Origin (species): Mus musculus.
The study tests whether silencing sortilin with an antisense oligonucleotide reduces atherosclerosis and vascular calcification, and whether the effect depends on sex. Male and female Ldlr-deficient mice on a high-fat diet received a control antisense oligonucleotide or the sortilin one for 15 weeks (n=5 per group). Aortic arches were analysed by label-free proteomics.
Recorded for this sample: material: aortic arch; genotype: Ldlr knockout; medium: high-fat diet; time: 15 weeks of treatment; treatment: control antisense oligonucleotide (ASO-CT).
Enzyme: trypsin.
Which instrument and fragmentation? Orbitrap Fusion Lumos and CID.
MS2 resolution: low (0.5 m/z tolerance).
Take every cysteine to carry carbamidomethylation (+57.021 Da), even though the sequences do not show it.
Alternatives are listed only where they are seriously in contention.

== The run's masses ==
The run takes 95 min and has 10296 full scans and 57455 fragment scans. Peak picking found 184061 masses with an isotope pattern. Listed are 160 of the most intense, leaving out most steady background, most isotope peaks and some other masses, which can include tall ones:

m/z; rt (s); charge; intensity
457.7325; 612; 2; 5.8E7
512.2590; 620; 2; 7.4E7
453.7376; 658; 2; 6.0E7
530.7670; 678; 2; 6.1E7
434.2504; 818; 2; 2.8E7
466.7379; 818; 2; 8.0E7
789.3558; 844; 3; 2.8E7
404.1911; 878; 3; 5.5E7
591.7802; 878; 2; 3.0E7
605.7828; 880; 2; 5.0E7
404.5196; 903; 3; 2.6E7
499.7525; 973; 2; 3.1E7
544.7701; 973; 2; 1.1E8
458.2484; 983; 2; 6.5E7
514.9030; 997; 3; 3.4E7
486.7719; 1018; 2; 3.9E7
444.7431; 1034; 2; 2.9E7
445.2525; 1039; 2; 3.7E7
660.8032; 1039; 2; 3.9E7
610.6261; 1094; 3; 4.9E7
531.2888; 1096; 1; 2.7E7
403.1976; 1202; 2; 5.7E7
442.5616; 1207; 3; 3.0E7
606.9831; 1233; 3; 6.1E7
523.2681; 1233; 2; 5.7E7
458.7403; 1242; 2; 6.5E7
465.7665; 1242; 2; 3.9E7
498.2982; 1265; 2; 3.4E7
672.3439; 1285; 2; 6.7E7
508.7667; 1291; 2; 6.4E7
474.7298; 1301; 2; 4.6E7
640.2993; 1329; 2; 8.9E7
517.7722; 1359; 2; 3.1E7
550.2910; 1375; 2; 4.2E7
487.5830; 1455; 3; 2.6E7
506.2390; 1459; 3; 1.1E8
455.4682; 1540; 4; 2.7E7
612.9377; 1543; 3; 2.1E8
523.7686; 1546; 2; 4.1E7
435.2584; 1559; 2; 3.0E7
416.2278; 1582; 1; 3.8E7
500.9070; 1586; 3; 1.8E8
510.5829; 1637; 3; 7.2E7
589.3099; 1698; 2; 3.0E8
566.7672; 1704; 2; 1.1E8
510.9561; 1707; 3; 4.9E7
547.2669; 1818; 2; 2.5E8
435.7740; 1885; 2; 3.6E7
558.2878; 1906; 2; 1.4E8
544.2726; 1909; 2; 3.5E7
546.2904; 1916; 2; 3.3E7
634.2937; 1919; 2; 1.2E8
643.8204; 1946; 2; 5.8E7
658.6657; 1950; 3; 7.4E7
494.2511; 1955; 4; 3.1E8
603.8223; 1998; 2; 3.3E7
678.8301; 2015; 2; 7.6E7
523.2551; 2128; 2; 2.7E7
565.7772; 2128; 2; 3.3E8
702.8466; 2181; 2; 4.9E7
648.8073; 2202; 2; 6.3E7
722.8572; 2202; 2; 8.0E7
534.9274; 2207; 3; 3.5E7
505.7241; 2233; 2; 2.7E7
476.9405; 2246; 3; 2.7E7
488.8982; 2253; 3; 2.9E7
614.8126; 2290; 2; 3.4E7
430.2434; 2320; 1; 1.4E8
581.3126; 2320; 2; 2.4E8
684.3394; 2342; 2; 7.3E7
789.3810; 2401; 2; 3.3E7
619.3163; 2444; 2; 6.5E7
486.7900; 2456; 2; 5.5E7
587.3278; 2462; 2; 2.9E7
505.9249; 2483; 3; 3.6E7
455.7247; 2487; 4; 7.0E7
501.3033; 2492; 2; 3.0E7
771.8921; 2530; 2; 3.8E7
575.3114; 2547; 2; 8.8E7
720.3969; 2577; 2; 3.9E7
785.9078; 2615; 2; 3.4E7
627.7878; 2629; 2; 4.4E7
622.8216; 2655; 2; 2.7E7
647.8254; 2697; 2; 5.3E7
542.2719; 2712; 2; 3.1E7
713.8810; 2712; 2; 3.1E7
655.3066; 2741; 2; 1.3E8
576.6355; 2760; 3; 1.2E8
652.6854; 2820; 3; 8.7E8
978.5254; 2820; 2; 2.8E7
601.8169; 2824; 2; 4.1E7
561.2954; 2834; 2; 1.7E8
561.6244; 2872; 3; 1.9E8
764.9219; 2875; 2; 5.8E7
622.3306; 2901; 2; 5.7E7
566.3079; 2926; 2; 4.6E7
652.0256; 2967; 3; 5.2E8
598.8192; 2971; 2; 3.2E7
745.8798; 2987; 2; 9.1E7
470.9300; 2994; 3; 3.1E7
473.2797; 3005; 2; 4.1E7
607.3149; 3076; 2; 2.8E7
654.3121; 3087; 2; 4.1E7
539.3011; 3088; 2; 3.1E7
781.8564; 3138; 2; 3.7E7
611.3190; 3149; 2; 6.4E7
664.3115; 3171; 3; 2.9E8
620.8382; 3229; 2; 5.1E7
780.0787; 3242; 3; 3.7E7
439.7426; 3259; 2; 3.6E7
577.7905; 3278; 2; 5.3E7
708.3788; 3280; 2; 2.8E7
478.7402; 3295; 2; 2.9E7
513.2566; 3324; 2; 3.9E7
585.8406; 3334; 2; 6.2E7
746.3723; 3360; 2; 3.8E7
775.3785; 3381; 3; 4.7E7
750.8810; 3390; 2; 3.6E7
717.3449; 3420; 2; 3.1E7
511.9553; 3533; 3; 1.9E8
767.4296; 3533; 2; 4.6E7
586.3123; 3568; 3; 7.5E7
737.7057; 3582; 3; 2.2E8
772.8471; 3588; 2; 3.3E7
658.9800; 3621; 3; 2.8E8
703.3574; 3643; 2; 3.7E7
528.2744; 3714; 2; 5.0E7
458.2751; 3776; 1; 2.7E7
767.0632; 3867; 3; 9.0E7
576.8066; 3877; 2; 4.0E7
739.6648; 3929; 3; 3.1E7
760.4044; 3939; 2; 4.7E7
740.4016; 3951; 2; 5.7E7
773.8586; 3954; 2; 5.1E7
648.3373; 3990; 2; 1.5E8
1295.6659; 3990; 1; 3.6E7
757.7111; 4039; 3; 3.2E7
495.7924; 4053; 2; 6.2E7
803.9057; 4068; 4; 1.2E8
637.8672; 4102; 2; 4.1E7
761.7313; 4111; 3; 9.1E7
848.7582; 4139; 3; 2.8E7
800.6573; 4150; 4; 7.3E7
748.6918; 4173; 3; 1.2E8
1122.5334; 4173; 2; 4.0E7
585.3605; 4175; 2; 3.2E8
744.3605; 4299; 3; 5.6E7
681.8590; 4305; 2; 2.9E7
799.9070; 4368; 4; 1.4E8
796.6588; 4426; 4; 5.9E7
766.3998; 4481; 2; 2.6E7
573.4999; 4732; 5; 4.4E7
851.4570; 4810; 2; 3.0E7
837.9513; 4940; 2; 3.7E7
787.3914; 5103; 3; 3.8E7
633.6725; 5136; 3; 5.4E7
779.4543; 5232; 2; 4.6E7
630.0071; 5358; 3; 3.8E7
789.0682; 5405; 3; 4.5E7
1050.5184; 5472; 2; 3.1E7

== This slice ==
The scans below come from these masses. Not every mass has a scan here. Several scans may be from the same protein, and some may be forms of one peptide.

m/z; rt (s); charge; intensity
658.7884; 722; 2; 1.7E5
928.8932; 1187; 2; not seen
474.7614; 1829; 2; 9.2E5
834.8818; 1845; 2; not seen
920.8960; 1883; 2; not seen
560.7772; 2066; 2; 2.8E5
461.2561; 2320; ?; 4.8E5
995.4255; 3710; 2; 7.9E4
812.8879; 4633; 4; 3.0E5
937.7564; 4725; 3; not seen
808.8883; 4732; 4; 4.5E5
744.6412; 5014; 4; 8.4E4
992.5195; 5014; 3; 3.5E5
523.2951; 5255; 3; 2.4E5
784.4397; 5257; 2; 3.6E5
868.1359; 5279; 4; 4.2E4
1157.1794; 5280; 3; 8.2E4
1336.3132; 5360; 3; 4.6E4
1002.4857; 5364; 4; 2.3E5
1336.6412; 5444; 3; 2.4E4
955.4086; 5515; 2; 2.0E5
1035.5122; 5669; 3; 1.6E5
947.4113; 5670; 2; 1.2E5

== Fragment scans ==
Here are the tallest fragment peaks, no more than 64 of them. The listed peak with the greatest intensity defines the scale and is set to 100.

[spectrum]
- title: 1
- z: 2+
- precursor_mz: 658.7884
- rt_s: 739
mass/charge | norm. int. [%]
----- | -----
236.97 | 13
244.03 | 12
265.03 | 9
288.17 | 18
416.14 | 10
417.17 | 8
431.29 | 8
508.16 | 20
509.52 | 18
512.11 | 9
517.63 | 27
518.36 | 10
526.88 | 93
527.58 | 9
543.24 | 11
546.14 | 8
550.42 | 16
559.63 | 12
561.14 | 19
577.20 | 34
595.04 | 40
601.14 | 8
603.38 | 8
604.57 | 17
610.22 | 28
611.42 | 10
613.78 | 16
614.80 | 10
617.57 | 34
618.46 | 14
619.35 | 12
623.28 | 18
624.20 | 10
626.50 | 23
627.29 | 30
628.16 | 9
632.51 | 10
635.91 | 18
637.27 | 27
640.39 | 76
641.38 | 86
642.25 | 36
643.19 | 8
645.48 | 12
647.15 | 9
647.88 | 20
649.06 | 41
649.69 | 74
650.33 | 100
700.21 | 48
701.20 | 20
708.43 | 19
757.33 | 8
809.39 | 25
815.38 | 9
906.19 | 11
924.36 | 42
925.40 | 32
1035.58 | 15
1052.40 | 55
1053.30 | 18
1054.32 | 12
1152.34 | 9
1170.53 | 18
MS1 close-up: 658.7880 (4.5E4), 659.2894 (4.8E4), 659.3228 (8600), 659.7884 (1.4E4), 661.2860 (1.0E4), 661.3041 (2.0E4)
Sequence: YTQDTM[Oxidation]EDAVK 0.99
Identified fragments:
- y5, 561.14
- y6, 708.43
- y7, 809.39
- y8, 924.36
- y9, 1052.40
- y9^2+, 526.88
- y10^2+, 577.20
- b2, 265.03
- b4, 508.16
- b10, 1170.53
- y5-18, 543.24
- b10-18, 1152.34
- prec-18^2+, 649.69

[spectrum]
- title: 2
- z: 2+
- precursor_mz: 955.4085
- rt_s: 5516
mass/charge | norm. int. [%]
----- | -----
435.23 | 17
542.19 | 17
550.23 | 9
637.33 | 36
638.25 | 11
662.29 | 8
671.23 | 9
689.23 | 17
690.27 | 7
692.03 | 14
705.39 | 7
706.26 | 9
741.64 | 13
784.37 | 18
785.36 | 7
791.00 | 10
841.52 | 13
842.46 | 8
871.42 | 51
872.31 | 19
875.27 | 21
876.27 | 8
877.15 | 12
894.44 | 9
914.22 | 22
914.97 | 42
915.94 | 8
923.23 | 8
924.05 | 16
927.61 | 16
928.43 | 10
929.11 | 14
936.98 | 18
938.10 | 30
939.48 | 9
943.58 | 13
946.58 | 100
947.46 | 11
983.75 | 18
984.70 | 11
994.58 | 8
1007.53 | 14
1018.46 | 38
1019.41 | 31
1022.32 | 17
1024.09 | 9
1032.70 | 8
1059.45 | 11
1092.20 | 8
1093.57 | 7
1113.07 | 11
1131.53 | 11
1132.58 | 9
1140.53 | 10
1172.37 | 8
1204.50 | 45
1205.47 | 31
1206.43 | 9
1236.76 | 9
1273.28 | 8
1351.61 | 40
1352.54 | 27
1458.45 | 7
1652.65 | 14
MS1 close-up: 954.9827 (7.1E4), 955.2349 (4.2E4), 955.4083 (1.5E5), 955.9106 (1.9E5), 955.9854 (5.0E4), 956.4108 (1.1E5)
Sequence: QEDGEFWM[Oxidation]SFSDFLR 0.99
Identified fragments:
- y3, 435.23
- y4, 550.23
- y5, 637.33
- y6, 784.37
- y7, 871.42
- y8, 1018.46
- y9, 1204.50
- y10, 1351.61
- y13, 1652.65
- b6, 706.26
- b5-17, 542.19
- b6-17, 689.23
- b7-17, 875.27
- b8-17, 1022.32
- b12-17, 1458.45
- prec-18^2+, 946.58
- y5 isotope, 638.25
- b6-17 isotope, 690.27
- y6 isotope, 785.36
- y7 isotope, 872.31
- b7-17 isotope, 876.27
- y8 isotope, 1019.41
- y9 isotope, 1205.47
- y10 isotope, 1352.54

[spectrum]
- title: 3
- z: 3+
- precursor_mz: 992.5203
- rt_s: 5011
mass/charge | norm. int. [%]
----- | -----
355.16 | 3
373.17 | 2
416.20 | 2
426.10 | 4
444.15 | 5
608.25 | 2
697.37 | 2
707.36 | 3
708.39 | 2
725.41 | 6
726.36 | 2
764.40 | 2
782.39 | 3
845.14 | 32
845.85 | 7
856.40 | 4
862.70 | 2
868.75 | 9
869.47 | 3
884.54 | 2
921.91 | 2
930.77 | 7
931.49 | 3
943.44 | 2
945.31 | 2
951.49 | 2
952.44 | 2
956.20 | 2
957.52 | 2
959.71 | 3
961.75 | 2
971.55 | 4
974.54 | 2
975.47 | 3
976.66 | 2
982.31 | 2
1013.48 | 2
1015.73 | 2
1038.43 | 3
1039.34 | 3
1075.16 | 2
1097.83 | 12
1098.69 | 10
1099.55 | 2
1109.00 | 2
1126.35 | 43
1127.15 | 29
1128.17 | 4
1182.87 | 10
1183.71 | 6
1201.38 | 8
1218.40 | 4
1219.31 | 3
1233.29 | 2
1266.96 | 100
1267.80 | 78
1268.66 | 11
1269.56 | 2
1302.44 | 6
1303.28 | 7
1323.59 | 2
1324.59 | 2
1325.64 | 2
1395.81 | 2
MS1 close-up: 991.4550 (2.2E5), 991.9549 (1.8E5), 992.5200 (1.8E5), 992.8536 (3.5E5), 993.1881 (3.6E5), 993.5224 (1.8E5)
Sequence: VSWAPALGPDSALGYHVQLGPLQGGSLER 0.90
Identified fragments:
- y10, 1013.48
- y21^2+, 1097.83
- y23^2+, 1182.87
- y24^2+, 1218.40
- y25^2+, 1266.96
- y25^3+, 845.14
- y26^2+, 1302.44
- y26^3+, 868.75
- b4, 444.15
- b7, 725.41
- b8, 782.39
- b3-18, 355.16
- b4-18, 426.10
- b7-18, 707.36
- y22^2+ or y11, 1126.35
- b7 isotope, 726.36

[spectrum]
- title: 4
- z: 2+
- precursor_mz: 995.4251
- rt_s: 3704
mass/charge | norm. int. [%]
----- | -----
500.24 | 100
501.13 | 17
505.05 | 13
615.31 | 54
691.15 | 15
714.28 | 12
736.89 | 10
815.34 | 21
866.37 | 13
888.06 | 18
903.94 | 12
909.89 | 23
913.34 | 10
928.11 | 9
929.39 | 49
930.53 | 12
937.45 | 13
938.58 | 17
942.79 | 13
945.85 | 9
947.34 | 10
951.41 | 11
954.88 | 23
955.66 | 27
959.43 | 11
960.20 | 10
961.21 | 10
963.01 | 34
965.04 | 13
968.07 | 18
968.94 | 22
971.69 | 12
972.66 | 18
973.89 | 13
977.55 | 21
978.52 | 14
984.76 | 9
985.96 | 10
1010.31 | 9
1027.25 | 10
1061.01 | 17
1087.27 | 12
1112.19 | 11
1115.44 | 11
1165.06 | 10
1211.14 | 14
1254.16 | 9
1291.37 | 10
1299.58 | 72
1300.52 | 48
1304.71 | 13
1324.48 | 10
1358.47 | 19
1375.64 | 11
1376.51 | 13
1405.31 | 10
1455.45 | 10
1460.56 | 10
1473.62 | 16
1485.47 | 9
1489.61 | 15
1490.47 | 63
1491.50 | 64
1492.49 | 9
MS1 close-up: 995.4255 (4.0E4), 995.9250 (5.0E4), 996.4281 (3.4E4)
Sequence: WN[Deamidated]DNCPSWNTVDPEVR 0.50; or WNDN[Deamidated]CPSWNTVDPEVR 0.35; or anything else 0.15
The doubt is over which residue is modified.
Identified fragments for the first candidate:
- y4, 500.24
- y5, 615.31
- y6, 714.28
- y7, 815.34
- y8, 929.39
- y9, 1115.44
- y11, 1299.58
- b5, 691.15
- b12, 1490.47
- b11-17, 1358.47
- y4 isotope, 501.13
- y8 isotope, 930.53
- y11 isotope, 1300.52
- b12 isotope, 1491.50

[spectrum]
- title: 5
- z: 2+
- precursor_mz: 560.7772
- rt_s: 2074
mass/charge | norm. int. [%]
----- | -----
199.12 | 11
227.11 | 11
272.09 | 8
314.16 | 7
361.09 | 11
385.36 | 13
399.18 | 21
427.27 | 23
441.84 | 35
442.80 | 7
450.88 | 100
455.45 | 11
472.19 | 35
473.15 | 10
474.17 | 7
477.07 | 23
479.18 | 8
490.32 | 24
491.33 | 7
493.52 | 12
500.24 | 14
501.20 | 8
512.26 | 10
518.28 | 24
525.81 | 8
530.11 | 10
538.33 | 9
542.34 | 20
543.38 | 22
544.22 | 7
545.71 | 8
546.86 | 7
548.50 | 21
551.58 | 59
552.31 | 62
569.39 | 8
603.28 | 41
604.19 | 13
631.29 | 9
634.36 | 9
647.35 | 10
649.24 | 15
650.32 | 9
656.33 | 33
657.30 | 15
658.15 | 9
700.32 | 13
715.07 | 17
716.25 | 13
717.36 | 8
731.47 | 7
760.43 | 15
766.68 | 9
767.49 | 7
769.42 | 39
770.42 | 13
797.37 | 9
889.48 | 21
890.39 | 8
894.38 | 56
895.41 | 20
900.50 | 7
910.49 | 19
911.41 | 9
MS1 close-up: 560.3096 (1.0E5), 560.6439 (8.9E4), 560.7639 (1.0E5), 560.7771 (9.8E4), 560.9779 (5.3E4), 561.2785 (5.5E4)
Sequence: YGPSLMPGGNK 0.90
Identified fragments:
- y5, 472.19
- y6, 603.28
- y9, 900.50
- y9^2+, 450.88
- y10^2+, 479.18
- b5, 518.28
- b6, 649.24
- b5-18, 500.24
- b6-18, 631.29
- prec-18^2+, 551.58
- y5 isotope, 473.15
- y6 isotope, 604.19

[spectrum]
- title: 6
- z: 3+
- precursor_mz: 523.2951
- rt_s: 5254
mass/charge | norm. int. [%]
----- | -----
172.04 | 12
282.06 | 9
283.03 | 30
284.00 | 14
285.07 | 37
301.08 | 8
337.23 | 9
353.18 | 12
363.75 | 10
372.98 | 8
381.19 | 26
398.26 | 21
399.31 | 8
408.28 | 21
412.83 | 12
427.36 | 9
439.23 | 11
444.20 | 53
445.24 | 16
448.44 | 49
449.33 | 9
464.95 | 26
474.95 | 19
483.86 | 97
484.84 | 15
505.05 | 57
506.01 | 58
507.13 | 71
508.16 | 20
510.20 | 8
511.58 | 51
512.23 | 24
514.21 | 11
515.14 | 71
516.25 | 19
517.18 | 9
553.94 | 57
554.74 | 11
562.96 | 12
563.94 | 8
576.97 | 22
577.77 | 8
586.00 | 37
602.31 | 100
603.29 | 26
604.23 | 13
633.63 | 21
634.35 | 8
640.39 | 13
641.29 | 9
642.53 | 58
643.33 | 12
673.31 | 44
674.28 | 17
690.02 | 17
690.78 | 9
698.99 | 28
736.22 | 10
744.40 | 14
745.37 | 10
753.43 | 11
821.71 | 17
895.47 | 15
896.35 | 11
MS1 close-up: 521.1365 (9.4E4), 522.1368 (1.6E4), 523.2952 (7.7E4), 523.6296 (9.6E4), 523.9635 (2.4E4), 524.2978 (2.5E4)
Sequence: GNLLELLAAASAPAEK 0.99
Identified fragments:
- y4, 444.20
- y5, 515.14
- y6, 602.31
- y7, 673.31
- y7^2+, 337.23
- y8, 744.40
- y8^2+, 372.98
- y9^2+, 408.28
- y10^2+, 464.95
- y12^2+, 586.00
- y13^2+, 642.53
- y14^2+, 698.99
- b2, 172.04
- b3, 285.07
- b4, 398.26
- b6, 640.39
- b7, 753.43
- b8^2+, 412.83
- b9, 895.47
- b9^2+, 448.44
- b10^2+, 483.86
- b12^2+, 562.96
- b4-17, 381.19
- b5-17, 510.20
- b9-18^2+, 439.23
- b12-18^2+, 553.94
- y4 isotope, 445.24
- y5 isotope, 516.25
- y6 isotope, 603.29
- y7 isotope, 674.28
- b9 isotope, 896.35

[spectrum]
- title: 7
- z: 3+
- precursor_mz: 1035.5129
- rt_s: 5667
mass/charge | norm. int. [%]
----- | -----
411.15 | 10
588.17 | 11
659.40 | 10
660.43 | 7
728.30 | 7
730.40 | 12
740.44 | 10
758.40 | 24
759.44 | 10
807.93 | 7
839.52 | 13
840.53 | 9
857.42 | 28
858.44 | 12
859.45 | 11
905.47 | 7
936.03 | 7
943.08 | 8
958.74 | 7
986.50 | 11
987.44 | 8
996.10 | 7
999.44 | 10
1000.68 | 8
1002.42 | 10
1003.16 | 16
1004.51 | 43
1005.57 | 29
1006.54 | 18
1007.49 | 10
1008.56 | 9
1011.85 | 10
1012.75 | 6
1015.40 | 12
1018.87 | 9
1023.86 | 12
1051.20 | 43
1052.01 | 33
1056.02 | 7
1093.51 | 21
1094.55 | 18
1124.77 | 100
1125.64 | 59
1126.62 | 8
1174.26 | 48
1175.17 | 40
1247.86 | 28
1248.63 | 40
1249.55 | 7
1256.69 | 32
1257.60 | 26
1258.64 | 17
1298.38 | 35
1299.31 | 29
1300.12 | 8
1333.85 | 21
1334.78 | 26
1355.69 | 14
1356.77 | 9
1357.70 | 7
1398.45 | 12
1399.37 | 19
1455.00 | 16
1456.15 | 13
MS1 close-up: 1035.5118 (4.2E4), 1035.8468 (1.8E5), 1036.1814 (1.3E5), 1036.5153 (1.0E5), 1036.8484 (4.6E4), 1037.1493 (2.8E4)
Sequence: VPLEATFVFPMDEDSAVYSFEALVDGKK 0.99
Identified fragments:
- y6, 659.40
- y7, 730.40
- y8, 859.45
- y10, 1093.51
- y11, 1256.69
- y12, 1355.69
- y18^2+, 1002.42
- y19^2+, 1051.20
- y20^2+, 1124.77
- y21^2+, 1174.26
- y22^2+, 1247.86
- y23^2+, 1298.38
- y24^2+, 1333.85
- y25^2+, 1398.45
- y26^2+, 1455.00
- b7, 758.40
- b8, 857.42
- b9, 1004.51
- b7-18, 740.44
- b9-18, 986.50
- b7 isotope, 759.44
- b8 isotope, 858.44
- b9-18 isotope, 987.44
- b9 isotope, 1005.57
- y10 isotope, 1094.55
- y11 isotope, 1257.60
- y12 isotope, 1356.77

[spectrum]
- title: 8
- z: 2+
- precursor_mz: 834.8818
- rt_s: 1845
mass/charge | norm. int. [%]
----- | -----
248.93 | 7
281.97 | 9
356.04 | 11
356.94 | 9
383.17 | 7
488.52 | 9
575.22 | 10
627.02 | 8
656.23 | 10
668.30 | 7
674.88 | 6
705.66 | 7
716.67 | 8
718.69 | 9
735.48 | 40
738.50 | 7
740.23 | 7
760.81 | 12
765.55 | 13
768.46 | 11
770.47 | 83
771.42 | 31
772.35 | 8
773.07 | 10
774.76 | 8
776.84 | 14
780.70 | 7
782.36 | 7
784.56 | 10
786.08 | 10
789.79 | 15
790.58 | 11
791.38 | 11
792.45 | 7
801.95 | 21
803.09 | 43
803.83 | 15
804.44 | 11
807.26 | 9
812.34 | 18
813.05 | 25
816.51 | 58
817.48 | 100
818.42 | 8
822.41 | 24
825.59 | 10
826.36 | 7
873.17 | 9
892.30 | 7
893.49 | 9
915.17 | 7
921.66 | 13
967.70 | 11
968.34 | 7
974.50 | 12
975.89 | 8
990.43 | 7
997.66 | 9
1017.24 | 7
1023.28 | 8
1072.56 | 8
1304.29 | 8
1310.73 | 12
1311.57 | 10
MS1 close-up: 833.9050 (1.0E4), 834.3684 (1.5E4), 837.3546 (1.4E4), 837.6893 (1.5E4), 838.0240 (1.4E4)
Sequence: CETPSAAPEVPEEPR 0.60; or anything else 0.40
Identified fragments:
- y9, 1023.28
- b5, 575.22
- y3-18, 383.17

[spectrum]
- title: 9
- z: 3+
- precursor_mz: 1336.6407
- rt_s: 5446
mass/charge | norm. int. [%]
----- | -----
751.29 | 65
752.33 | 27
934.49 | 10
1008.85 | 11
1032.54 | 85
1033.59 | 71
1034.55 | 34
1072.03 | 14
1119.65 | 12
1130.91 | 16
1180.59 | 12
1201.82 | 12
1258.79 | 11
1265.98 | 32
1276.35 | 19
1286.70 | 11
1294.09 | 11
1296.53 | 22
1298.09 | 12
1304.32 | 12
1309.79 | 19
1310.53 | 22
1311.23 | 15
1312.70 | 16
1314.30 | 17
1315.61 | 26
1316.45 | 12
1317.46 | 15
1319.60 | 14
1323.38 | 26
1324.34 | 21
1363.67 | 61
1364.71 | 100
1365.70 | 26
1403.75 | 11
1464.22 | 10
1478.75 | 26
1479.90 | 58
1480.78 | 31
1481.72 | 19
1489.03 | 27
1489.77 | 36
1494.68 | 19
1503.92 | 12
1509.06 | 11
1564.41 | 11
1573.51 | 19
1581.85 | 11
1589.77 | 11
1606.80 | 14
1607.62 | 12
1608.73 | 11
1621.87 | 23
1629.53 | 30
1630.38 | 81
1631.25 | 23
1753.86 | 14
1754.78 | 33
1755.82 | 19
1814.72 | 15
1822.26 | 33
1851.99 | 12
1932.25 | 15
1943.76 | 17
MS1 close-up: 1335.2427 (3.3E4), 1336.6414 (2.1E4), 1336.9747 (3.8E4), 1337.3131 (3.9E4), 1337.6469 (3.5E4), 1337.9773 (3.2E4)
Sequence: YLN[Deamidated]QDYETLRNECLEAGALFQDPSFPALPSSLGYK 0.20; or YLNQDYETLRN[Deamidated]ECLEAGALFQDPSFPALPSSLGYK 0.20; or YLNQ[Deamidated]DYETLRNECLEAGALFQDPSFPALPSSLGYK 0.10; or YLNQDYETLR[Deamidated]NECLEAGALFQDPSFPALPSSLGYK 0.05; or anything else 0.45
The doubt is over which residue is modified.
Identified fragments for the first candidate:
- y7, 751.29
- y10, 1032.54
- y13, 1363.67
- y14, 1478.75
- y15, 1606.80
- y16, 1753.86
- b20^2+, 1201.82
- b21^2+, 1265.98
- b22^2+, 1323.38
- b25^2+, 1489.03
- b28^2+, 1629.53
- y15-17, 1589.77
- b22-18^2+, 1314.30
- b25-18^2+, 1479.90
- y7 isotope, 752.33
- y15 isotope, 1607.62

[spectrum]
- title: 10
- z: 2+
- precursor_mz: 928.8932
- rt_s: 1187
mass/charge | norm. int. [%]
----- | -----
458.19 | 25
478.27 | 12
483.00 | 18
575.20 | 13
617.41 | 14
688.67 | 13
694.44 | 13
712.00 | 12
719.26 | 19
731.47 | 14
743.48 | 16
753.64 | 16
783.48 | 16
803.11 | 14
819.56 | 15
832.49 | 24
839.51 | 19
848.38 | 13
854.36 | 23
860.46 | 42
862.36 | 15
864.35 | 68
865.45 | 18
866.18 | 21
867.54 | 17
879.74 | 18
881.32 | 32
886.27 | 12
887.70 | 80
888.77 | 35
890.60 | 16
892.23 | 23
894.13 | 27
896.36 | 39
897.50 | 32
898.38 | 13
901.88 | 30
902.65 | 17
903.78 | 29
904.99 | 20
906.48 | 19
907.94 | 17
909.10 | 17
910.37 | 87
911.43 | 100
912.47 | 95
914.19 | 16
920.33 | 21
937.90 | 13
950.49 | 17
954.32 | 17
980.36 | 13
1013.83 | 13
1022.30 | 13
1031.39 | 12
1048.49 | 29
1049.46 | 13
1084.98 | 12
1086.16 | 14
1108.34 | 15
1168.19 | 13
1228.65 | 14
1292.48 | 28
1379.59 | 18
Sequence: SGSMDSPM[Oxidation]STENNSQLR 0.90
Identified fragments:
- y5, 617.41
- y6, 731.47
- y7, 860.46
- y9, 1048.49
- y11, 1292.48
- y12, 1379.59
- b5, 478.27
- b9, 896.36
- b11-18, 1108.34
- y9 isotope, 1049.46

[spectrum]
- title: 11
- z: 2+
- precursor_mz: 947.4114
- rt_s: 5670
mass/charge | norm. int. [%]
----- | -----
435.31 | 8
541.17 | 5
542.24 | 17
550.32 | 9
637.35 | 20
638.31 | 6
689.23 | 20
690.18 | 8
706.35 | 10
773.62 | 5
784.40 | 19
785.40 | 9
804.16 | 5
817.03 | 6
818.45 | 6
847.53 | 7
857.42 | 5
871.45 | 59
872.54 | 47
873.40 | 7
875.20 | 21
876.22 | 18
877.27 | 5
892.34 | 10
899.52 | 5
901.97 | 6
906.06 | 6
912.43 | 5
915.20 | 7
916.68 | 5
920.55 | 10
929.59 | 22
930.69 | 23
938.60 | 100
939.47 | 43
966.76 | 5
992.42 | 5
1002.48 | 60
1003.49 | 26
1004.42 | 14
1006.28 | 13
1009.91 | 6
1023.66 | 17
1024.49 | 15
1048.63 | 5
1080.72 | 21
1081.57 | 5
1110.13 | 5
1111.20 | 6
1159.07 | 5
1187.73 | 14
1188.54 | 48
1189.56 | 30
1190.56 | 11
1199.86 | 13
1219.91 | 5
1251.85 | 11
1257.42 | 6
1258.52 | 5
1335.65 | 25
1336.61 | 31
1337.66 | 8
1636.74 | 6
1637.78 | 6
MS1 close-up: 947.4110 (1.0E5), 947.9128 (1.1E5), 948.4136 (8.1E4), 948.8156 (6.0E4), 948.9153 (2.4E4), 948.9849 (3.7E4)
Against scan 2, the neutral mass is about 15.99 Da lighter. The peaks in common include scan 2's b6, y3, y4, y5, y6 and y7. Shifted by that mass: scan 2's y8 to 1002.48, y9 to 1188.54, y10 to 1335.65, y13 to 1636.74.
Sequence: QEDGEFWMSFSDFLR 0.99
Identified fragments:
- y3, 435.31
- y4, 550.32
- y5, 637.35
- y6, 784.40
- y7, 871.45
- y8, 1002.48
- y9, 1188.54
- y10, 1335.65
- y13, 1636.74
- b6, 706.35
- b7, 892.34
- b10, 1257.42
- b5-18, 541.17
- b5-17, 542.24
- b6-17, 689.23
- b8-17, 1006.28
- prec-18^2+, 938.60
- y5 isotope, 638.31
- b6-17 isotope, 690.18
- y6 isotope, 785.40
- y8 isotope, 1003.49
- y9 isotope, 1189.56
- b10 isotope, 1258.52
- y13 isotope, 1637.78

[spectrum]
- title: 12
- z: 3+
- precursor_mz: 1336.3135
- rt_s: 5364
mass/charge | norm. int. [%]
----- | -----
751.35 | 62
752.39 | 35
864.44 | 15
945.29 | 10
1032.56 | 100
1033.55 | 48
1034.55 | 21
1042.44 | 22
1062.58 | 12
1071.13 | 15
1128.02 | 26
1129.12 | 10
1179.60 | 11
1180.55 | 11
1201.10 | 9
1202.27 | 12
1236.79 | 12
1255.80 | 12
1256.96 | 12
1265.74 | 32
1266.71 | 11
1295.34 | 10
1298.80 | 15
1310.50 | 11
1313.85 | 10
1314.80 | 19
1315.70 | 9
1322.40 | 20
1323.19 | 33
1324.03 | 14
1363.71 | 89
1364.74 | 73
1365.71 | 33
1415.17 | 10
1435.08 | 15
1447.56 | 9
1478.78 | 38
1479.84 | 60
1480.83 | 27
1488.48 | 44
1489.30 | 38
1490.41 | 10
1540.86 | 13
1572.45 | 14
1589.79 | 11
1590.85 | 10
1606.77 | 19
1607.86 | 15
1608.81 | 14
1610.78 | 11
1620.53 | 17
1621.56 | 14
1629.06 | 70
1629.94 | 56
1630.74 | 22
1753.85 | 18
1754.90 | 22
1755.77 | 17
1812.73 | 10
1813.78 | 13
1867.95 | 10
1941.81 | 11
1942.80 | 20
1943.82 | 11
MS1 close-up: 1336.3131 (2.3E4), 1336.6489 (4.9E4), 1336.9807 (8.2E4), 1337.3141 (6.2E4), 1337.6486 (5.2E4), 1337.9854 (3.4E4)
Sequence: YLNQDYETLRNECLEAGALFQDPSFPALPSSLGYK 0.90
Identified fragments:
- y7, 751.35
- y8, 864.44
- y10, 1032.56
- y11, 1179.60
- y13, 1363.71
- y14, 1478.78
- y15, 1606.77
- y16, 1753.85
- b14, 1812.73
- b15, 1941.81
- b19^2+, 1128.02
- b20^2+, 1201.10
- b25^2+, 1488.48
- b27^2+, 1572.45
- b28^2+, 1629.06
- y15-17, 1589.79
- b18^2+ or y29^3+, 1071.13
- y7 isotope, 752.39
- y13 isotope, 1364.74
- y15-17 isotope, 1590.85
- y15 isotope, 1607.86
- y16 isotope, 1754.90
- b14 isotope, 1813.78

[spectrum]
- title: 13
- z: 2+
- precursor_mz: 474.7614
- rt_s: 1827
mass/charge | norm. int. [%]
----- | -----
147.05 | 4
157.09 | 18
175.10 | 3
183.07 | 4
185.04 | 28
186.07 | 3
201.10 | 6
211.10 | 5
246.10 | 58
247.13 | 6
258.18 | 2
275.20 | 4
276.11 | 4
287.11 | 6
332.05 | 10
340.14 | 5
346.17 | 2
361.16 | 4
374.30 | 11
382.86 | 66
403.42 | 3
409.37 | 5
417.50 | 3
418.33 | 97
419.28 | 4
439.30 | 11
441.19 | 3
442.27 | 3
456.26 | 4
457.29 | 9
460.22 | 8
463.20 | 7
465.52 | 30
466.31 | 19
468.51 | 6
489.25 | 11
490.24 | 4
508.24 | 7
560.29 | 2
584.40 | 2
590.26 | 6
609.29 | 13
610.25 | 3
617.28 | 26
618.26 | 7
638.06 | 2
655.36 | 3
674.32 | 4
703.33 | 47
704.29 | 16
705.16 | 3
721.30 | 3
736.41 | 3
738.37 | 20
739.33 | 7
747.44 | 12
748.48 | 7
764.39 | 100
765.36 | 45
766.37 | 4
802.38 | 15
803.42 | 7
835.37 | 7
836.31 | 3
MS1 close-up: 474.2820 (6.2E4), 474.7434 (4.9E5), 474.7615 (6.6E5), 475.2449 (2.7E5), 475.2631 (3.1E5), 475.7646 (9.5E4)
Sequence: ALFQDVQK 0.99
Identified fragments:
- y1, 147.05
- y2, 275.20
- y3, 374.30
- y4, 489.25
- y5, 617.28
- y6, 764.39
- y6^2+, 382.86
- y7^2+, 439.30
- b2, 185.04
- b3, 332.05
- b4, 460.22
- b6, 674.32
- b7, 802.38
- y2-17, 258.18
- y6-17, 747.44
- b4-18, 442.27
- a2, 157.09
- prec-18^2+, 465.52
- y4 isotope, 490.24
- y5 isotope, 618.26
- y6-17 isotope, 748.48
- y6 isotope, 765.36
- b7 isotope, 803.42

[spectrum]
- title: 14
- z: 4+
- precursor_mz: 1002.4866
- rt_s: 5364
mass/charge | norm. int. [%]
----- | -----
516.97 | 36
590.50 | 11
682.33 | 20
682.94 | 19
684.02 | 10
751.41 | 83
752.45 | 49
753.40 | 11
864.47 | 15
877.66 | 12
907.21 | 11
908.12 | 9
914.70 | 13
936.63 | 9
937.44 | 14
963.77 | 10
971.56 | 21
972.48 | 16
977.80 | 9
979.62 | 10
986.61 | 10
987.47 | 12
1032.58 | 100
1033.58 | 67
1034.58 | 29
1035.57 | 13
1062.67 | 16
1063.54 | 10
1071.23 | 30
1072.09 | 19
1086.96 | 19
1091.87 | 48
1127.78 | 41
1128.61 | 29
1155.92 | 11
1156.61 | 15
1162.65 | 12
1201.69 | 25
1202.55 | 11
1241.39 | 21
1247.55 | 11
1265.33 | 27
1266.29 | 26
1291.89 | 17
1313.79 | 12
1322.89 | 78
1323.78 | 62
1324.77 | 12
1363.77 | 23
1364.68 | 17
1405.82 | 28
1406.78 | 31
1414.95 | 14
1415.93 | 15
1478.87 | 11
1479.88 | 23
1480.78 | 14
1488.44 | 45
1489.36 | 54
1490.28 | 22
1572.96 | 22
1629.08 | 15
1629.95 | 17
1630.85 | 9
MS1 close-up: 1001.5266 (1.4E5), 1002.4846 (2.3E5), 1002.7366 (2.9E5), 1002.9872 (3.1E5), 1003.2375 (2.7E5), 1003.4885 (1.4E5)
The same neutral mass as scan 12, at another charge and at about the same time. The peaks in common include scan 12's b19^2+, b25^2+, b28^2+, y7, y8, y10, y13 and y14.
Sequence: YLNQDYETLRNECLEAGALFQDPSFPALPSSLGYK 0.90
Identified fragments:
- y7, 751.41
- y8, 864.47
- y10, 1032.58
- y10^2+, 516.97
- y11^2+, 590.50
- y13, 1363.77
- y13^2+, 682.33
- y14, 1478.87
- y16^2+, 877.66
- b14^2+, 907.21
- b15^2+, 971.56
- b19^2+, 1127.78
- b21^2+, 1265.33
- b22^2+, 1322.89
- b24^2+, 1414.95
- b25^2+, 1488.44
- b28^2+, 1629.08
- y11-17, 1162.65
- b22-18^2+, 1313.79
- b24-18^2+, 1405.82
- b18^2+ or y29^3+, 1071.23
- y7 isotope, 752.45
- y13 isotope, 1364.68

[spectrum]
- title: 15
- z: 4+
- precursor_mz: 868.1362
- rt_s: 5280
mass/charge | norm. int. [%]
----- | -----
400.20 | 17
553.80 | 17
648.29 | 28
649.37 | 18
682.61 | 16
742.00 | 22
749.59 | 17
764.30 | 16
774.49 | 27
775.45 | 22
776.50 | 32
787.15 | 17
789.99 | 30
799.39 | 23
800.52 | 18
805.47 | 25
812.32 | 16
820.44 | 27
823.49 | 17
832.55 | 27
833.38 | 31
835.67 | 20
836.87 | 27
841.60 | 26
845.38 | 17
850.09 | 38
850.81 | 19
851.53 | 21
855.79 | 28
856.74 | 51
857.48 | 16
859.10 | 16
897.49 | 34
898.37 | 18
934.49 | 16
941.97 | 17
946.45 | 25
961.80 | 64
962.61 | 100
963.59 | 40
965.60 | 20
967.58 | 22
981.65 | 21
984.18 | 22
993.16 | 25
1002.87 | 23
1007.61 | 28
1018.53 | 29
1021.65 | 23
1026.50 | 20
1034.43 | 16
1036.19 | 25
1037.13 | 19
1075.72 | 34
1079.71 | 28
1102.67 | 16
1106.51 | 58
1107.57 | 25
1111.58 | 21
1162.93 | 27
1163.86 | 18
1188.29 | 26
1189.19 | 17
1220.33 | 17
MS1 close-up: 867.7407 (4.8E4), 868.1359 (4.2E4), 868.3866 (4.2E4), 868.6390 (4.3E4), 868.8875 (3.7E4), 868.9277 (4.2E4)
Sequence: ADYQAVDDEIEANIEEIDANEEDIDDGFRR 0.90
Identified fragments:
- y13^2+, 776.50
- y15^2+, 897.49
- y16^2+, 961.80
- y17^2+, 1018.53
- y18^2+, 1075.72
- b6, 648.29

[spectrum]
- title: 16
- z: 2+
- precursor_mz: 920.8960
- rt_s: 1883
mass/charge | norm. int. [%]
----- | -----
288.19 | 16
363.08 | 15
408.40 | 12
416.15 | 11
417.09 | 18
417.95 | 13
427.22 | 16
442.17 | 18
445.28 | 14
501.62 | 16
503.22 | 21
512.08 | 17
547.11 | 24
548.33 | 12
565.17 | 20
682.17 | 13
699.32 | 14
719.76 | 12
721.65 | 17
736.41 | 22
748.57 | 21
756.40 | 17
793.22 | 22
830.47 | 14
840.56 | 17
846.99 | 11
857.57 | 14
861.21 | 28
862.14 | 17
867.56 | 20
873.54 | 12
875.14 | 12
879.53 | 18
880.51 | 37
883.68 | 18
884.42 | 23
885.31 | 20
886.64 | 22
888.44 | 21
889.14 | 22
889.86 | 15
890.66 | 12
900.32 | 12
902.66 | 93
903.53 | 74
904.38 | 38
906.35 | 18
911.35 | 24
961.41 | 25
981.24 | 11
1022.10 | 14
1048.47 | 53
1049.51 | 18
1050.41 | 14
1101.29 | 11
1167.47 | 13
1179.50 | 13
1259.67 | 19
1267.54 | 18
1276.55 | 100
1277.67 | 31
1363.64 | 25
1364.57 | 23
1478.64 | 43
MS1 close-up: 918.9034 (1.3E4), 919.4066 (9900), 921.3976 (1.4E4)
Relative to scan 10, the neutral mass is about 15.99 Da lighter. The peaks in common include scan 10's y9. Shifted by that mass: that scan's y11 to 1276.55, y12 to 1363.64.
Sequence: SGSMDSPMSTENNSQLR 0.99
Identified fragments:
- y2, 288.19
- y3, 416.15
- y4, 503.22
- y8, 961.41
- y9, 1048.47
- y10, 1179.50
- y11, 1276.55
- y12, 1363.64
- y13, 1478.64
- b4, 363.08
- b6, 565.17
- b8, 793.22
- b10, 981.24
- b6-18, 547.11
- y9 isotope, 1049.51
- y11 isotope, 1277.67
- y12 isotope, 1364.57

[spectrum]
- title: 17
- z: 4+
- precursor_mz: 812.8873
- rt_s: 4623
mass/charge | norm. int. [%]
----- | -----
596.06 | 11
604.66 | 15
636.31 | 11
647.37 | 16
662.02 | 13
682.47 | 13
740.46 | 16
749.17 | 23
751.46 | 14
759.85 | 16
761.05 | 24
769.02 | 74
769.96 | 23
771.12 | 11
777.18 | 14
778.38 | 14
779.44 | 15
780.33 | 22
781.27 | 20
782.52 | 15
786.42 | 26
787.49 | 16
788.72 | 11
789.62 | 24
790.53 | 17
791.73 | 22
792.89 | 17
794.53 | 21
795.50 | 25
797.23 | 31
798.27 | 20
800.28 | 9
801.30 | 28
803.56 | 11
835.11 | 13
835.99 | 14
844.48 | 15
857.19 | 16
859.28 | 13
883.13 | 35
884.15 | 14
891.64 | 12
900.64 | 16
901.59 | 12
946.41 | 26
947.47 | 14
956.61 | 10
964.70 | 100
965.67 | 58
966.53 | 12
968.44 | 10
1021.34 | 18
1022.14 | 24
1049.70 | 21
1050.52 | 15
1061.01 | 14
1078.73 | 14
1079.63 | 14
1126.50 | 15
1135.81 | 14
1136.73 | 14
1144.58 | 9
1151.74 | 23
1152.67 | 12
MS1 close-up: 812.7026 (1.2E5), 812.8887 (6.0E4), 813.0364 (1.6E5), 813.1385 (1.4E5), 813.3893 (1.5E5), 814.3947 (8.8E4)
Sequence: M[Oxidation]GEDM[Oxidation]HTIGFGIYEVPEELTGQTNIHLGK 0.90
Identified fragments:
- y14^2+, 769.02
- y16^2+, 883.13
- y17^2+, 964.70
- y19^2+, 1049.70
- y21^2+, 1151.74

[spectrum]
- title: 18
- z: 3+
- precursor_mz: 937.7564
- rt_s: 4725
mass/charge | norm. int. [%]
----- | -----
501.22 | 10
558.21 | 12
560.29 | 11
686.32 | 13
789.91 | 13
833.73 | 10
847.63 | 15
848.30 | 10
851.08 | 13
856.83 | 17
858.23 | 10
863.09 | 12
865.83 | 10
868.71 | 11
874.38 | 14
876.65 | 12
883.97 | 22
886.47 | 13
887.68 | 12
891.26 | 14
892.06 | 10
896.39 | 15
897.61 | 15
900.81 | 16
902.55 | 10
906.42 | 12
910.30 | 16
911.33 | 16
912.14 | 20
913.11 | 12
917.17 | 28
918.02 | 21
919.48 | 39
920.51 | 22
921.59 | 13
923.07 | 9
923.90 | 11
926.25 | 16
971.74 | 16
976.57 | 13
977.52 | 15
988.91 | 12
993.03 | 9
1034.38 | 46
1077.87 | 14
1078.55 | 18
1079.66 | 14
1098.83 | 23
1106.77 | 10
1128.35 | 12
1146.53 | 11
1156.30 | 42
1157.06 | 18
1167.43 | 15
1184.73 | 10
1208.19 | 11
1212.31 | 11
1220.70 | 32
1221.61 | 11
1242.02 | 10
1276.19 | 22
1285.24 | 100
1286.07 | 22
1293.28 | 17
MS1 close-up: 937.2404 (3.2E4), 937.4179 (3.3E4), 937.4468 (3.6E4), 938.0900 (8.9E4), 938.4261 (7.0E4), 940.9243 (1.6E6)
Sequence: none found

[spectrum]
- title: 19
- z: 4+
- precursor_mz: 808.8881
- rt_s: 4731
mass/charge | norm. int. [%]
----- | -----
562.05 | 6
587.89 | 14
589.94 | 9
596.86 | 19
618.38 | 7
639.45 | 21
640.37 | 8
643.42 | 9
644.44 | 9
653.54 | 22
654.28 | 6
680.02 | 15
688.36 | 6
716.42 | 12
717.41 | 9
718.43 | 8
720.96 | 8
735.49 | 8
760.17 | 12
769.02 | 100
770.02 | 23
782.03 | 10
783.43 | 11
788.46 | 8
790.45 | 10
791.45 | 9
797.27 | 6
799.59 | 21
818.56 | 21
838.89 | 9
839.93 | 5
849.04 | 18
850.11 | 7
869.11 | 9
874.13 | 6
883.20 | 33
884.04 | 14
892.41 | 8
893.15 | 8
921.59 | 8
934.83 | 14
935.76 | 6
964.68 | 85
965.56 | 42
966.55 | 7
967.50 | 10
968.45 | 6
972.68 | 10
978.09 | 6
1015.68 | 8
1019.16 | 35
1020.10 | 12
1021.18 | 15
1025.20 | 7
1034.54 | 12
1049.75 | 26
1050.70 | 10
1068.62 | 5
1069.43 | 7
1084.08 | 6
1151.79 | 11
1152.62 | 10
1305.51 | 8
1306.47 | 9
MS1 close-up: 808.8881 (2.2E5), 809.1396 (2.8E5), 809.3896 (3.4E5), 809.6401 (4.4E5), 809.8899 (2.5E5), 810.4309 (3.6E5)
Compared with scan 17, the neutral mass is about 16.00 Da lighter. Recurring here: that scan's y14^2+, y16^2+, y17^2+, y19^2+ and y21^2+.
Sequence: M[Oxidation]GEDMHTIGFGIYEVPEELTGQTNIHLGK 0.60; or MGEDM[Oxidation]HTIGFGIYEVPEELTGQTNIHLGK 0.30
The doubt is over which residue is modified.
Identified fragments for the first candidate:
- y9, 967.50
- y10, 1068.62
- y14^2+, 769.02
- y15^2+, 818.56
- y16^2+, 883.20
- y17^2+, 964.68
- y18^2+, 1021.18
- y19^2+, 1049.75
- y21^2+, 1151.79
- b11^2+, 596.86
- b12, 1305.51
- b12^2+, 653.54
- b14^2+, 799.59
- b15^2+, 849.04
- y8-18, 892.41
- y16-18^2+, 874.13
- y9 isotope, 968.45

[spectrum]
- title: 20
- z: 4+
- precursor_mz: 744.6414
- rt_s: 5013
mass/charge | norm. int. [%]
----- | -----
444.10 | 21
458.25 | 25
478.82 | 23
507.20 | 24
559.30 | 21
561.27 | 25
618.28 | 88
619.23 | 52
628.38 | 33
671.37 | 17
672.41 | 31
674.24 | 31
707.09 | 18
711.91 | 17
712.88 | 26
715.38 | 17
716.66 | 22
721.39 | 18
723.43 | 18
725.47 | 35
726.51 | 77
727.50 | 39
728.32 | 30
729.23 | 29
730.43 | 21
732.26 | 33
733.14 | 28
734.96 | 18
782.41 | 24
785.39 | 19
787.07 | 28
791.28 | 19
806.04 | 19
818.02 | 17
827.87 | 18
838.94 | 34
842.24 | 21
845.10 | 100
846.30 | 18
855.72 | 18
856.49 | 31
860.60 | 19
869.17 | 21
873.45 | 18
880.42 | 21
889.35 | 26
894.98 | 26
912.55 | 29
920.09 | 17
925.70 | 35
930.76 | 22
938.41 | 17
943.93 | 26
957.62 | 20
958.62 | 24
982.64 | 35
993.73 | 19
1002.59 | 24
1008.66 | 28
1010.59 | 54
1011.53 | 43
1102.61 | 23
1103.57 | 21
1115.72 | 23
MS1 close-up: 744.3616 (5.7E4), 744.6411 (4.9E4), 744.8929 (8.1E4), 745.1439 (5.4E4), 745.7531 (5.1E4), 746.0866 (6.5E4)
The same neutral mass as scan 3, at another charge and at about the same time. Recurring here: scan 3's b4, b7, b8 and y25^3+.
Sequence: VSWAPALGPDSALGYHVQLGPLQGGSLER 0.90
Identified fragments:
- y5, 561.27
- y6, 618.28
- y17^2+, 912.55
- y21^3+, 732.26
- y25^3+, 845.10
- b4, 444.10
- b7, 725.47
- b8, 782.41
- b18^2+, 925.70
- b20^2+, 1010.59
- b22^2+, 1115.72

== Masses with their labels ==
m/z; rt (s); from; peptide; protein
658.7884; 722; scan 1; YTQDTM[Oxidation]EDAVK; Vwa5a
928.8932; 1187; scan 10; SGSMDSPM[Oxidation]STENNSQLR; Vwa5a
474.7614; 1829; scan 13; ALFQDVQK; Ftl1
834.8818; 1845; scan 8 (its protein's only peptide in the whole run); CETPSAAPEVPEEPR (uncertain); Notch3, if the peptide is right (rests on one peptide)
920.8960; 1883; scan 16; SGSMDSPMSTENNSQLR; Vwa5a
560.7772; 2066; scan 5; YGPSLMPGGNK; -
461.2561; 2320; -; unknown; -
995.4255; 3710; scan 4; WN[Deamidated]DNCPSWNTVDPEVR (site uncertain); Capn2
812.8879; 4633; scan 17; M[Oxidation]GEDM[Oxidation]HTIGFGIYEVPEELTGQTNIHLGK; Capn2
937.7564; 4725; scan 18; unknown; -
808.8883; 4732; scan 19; M[Oxidation]GEDMHTIGFGIYEVPEELTGQTNIHLGK (site uncertain); Capn2
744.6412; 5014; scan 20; VSWAPALGPDSALGYHVQLGPLQGGSLER; Vwa1
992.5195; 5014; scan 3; VSWAPALGPDSALGYHVQLGPLQGGSLER; Vwa1
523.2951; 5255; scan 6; GNLLELLAAASAPAEK; Vwa1
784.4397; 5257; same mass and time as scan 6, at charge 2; GNLLELLAAASAPAEK; Vwa1
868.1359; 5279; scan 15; ADYQAVDDEIEANIEEIDANEEDIDDGFRR; Capn2
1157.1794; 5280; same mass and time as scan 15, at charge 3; ADYQAVDDEIEANIEEIDANEEDIDDGFRR; Capn2
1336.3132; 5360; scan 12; YLNQDYETLRNECLEAGALFQDPSFPALPSSLGYK; Capn2
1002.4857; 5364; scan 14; YLNQDYETLRNECLEAGALFQDPSFPALPSSLGYK; Capn2
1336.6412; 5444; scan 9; YLN[Deamidated]QDYETLRNECLEAGALFQDPSFPALPSSLGYK (only a guess); Capn2, if the peptide is right
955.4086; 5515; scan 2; QEDGEFWM[Oxidation]SFSDFLR; Capn2
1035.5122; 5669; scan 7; VPLEATFVFPMDEDSAVYSFEALVDGKK; Vwa5a
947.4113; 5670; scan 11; QEDGEFWMSFSDFLR; Capn2

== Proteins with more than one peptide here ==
- Scans 1, 7, 10 and 16: 3 peptides of von Willebrand factor A domain-containing protein 5A (Vwa5a, Q99KC8). These scans cover residues 45-72, 289-305 and 345-355 of its 793 residues.
- Scans 2, 4, 11, 12, 14, 15, 17 and 19: 5 peptides of Calpain-2 catalytic subunit (Capn2, O08529). These scans cover residues 27-61, 297-312, 319-333, 422-450 and 507-536 of its 700 residues. Scan 9 may belong here too.
- Scans 3, 6 and 20: 2 peptides of von Willebrand factor A domain-containing protein 1 (Vwa1, Q8R2Z5). These scans cover residues 173-188 and 323-351 of its 415 residues.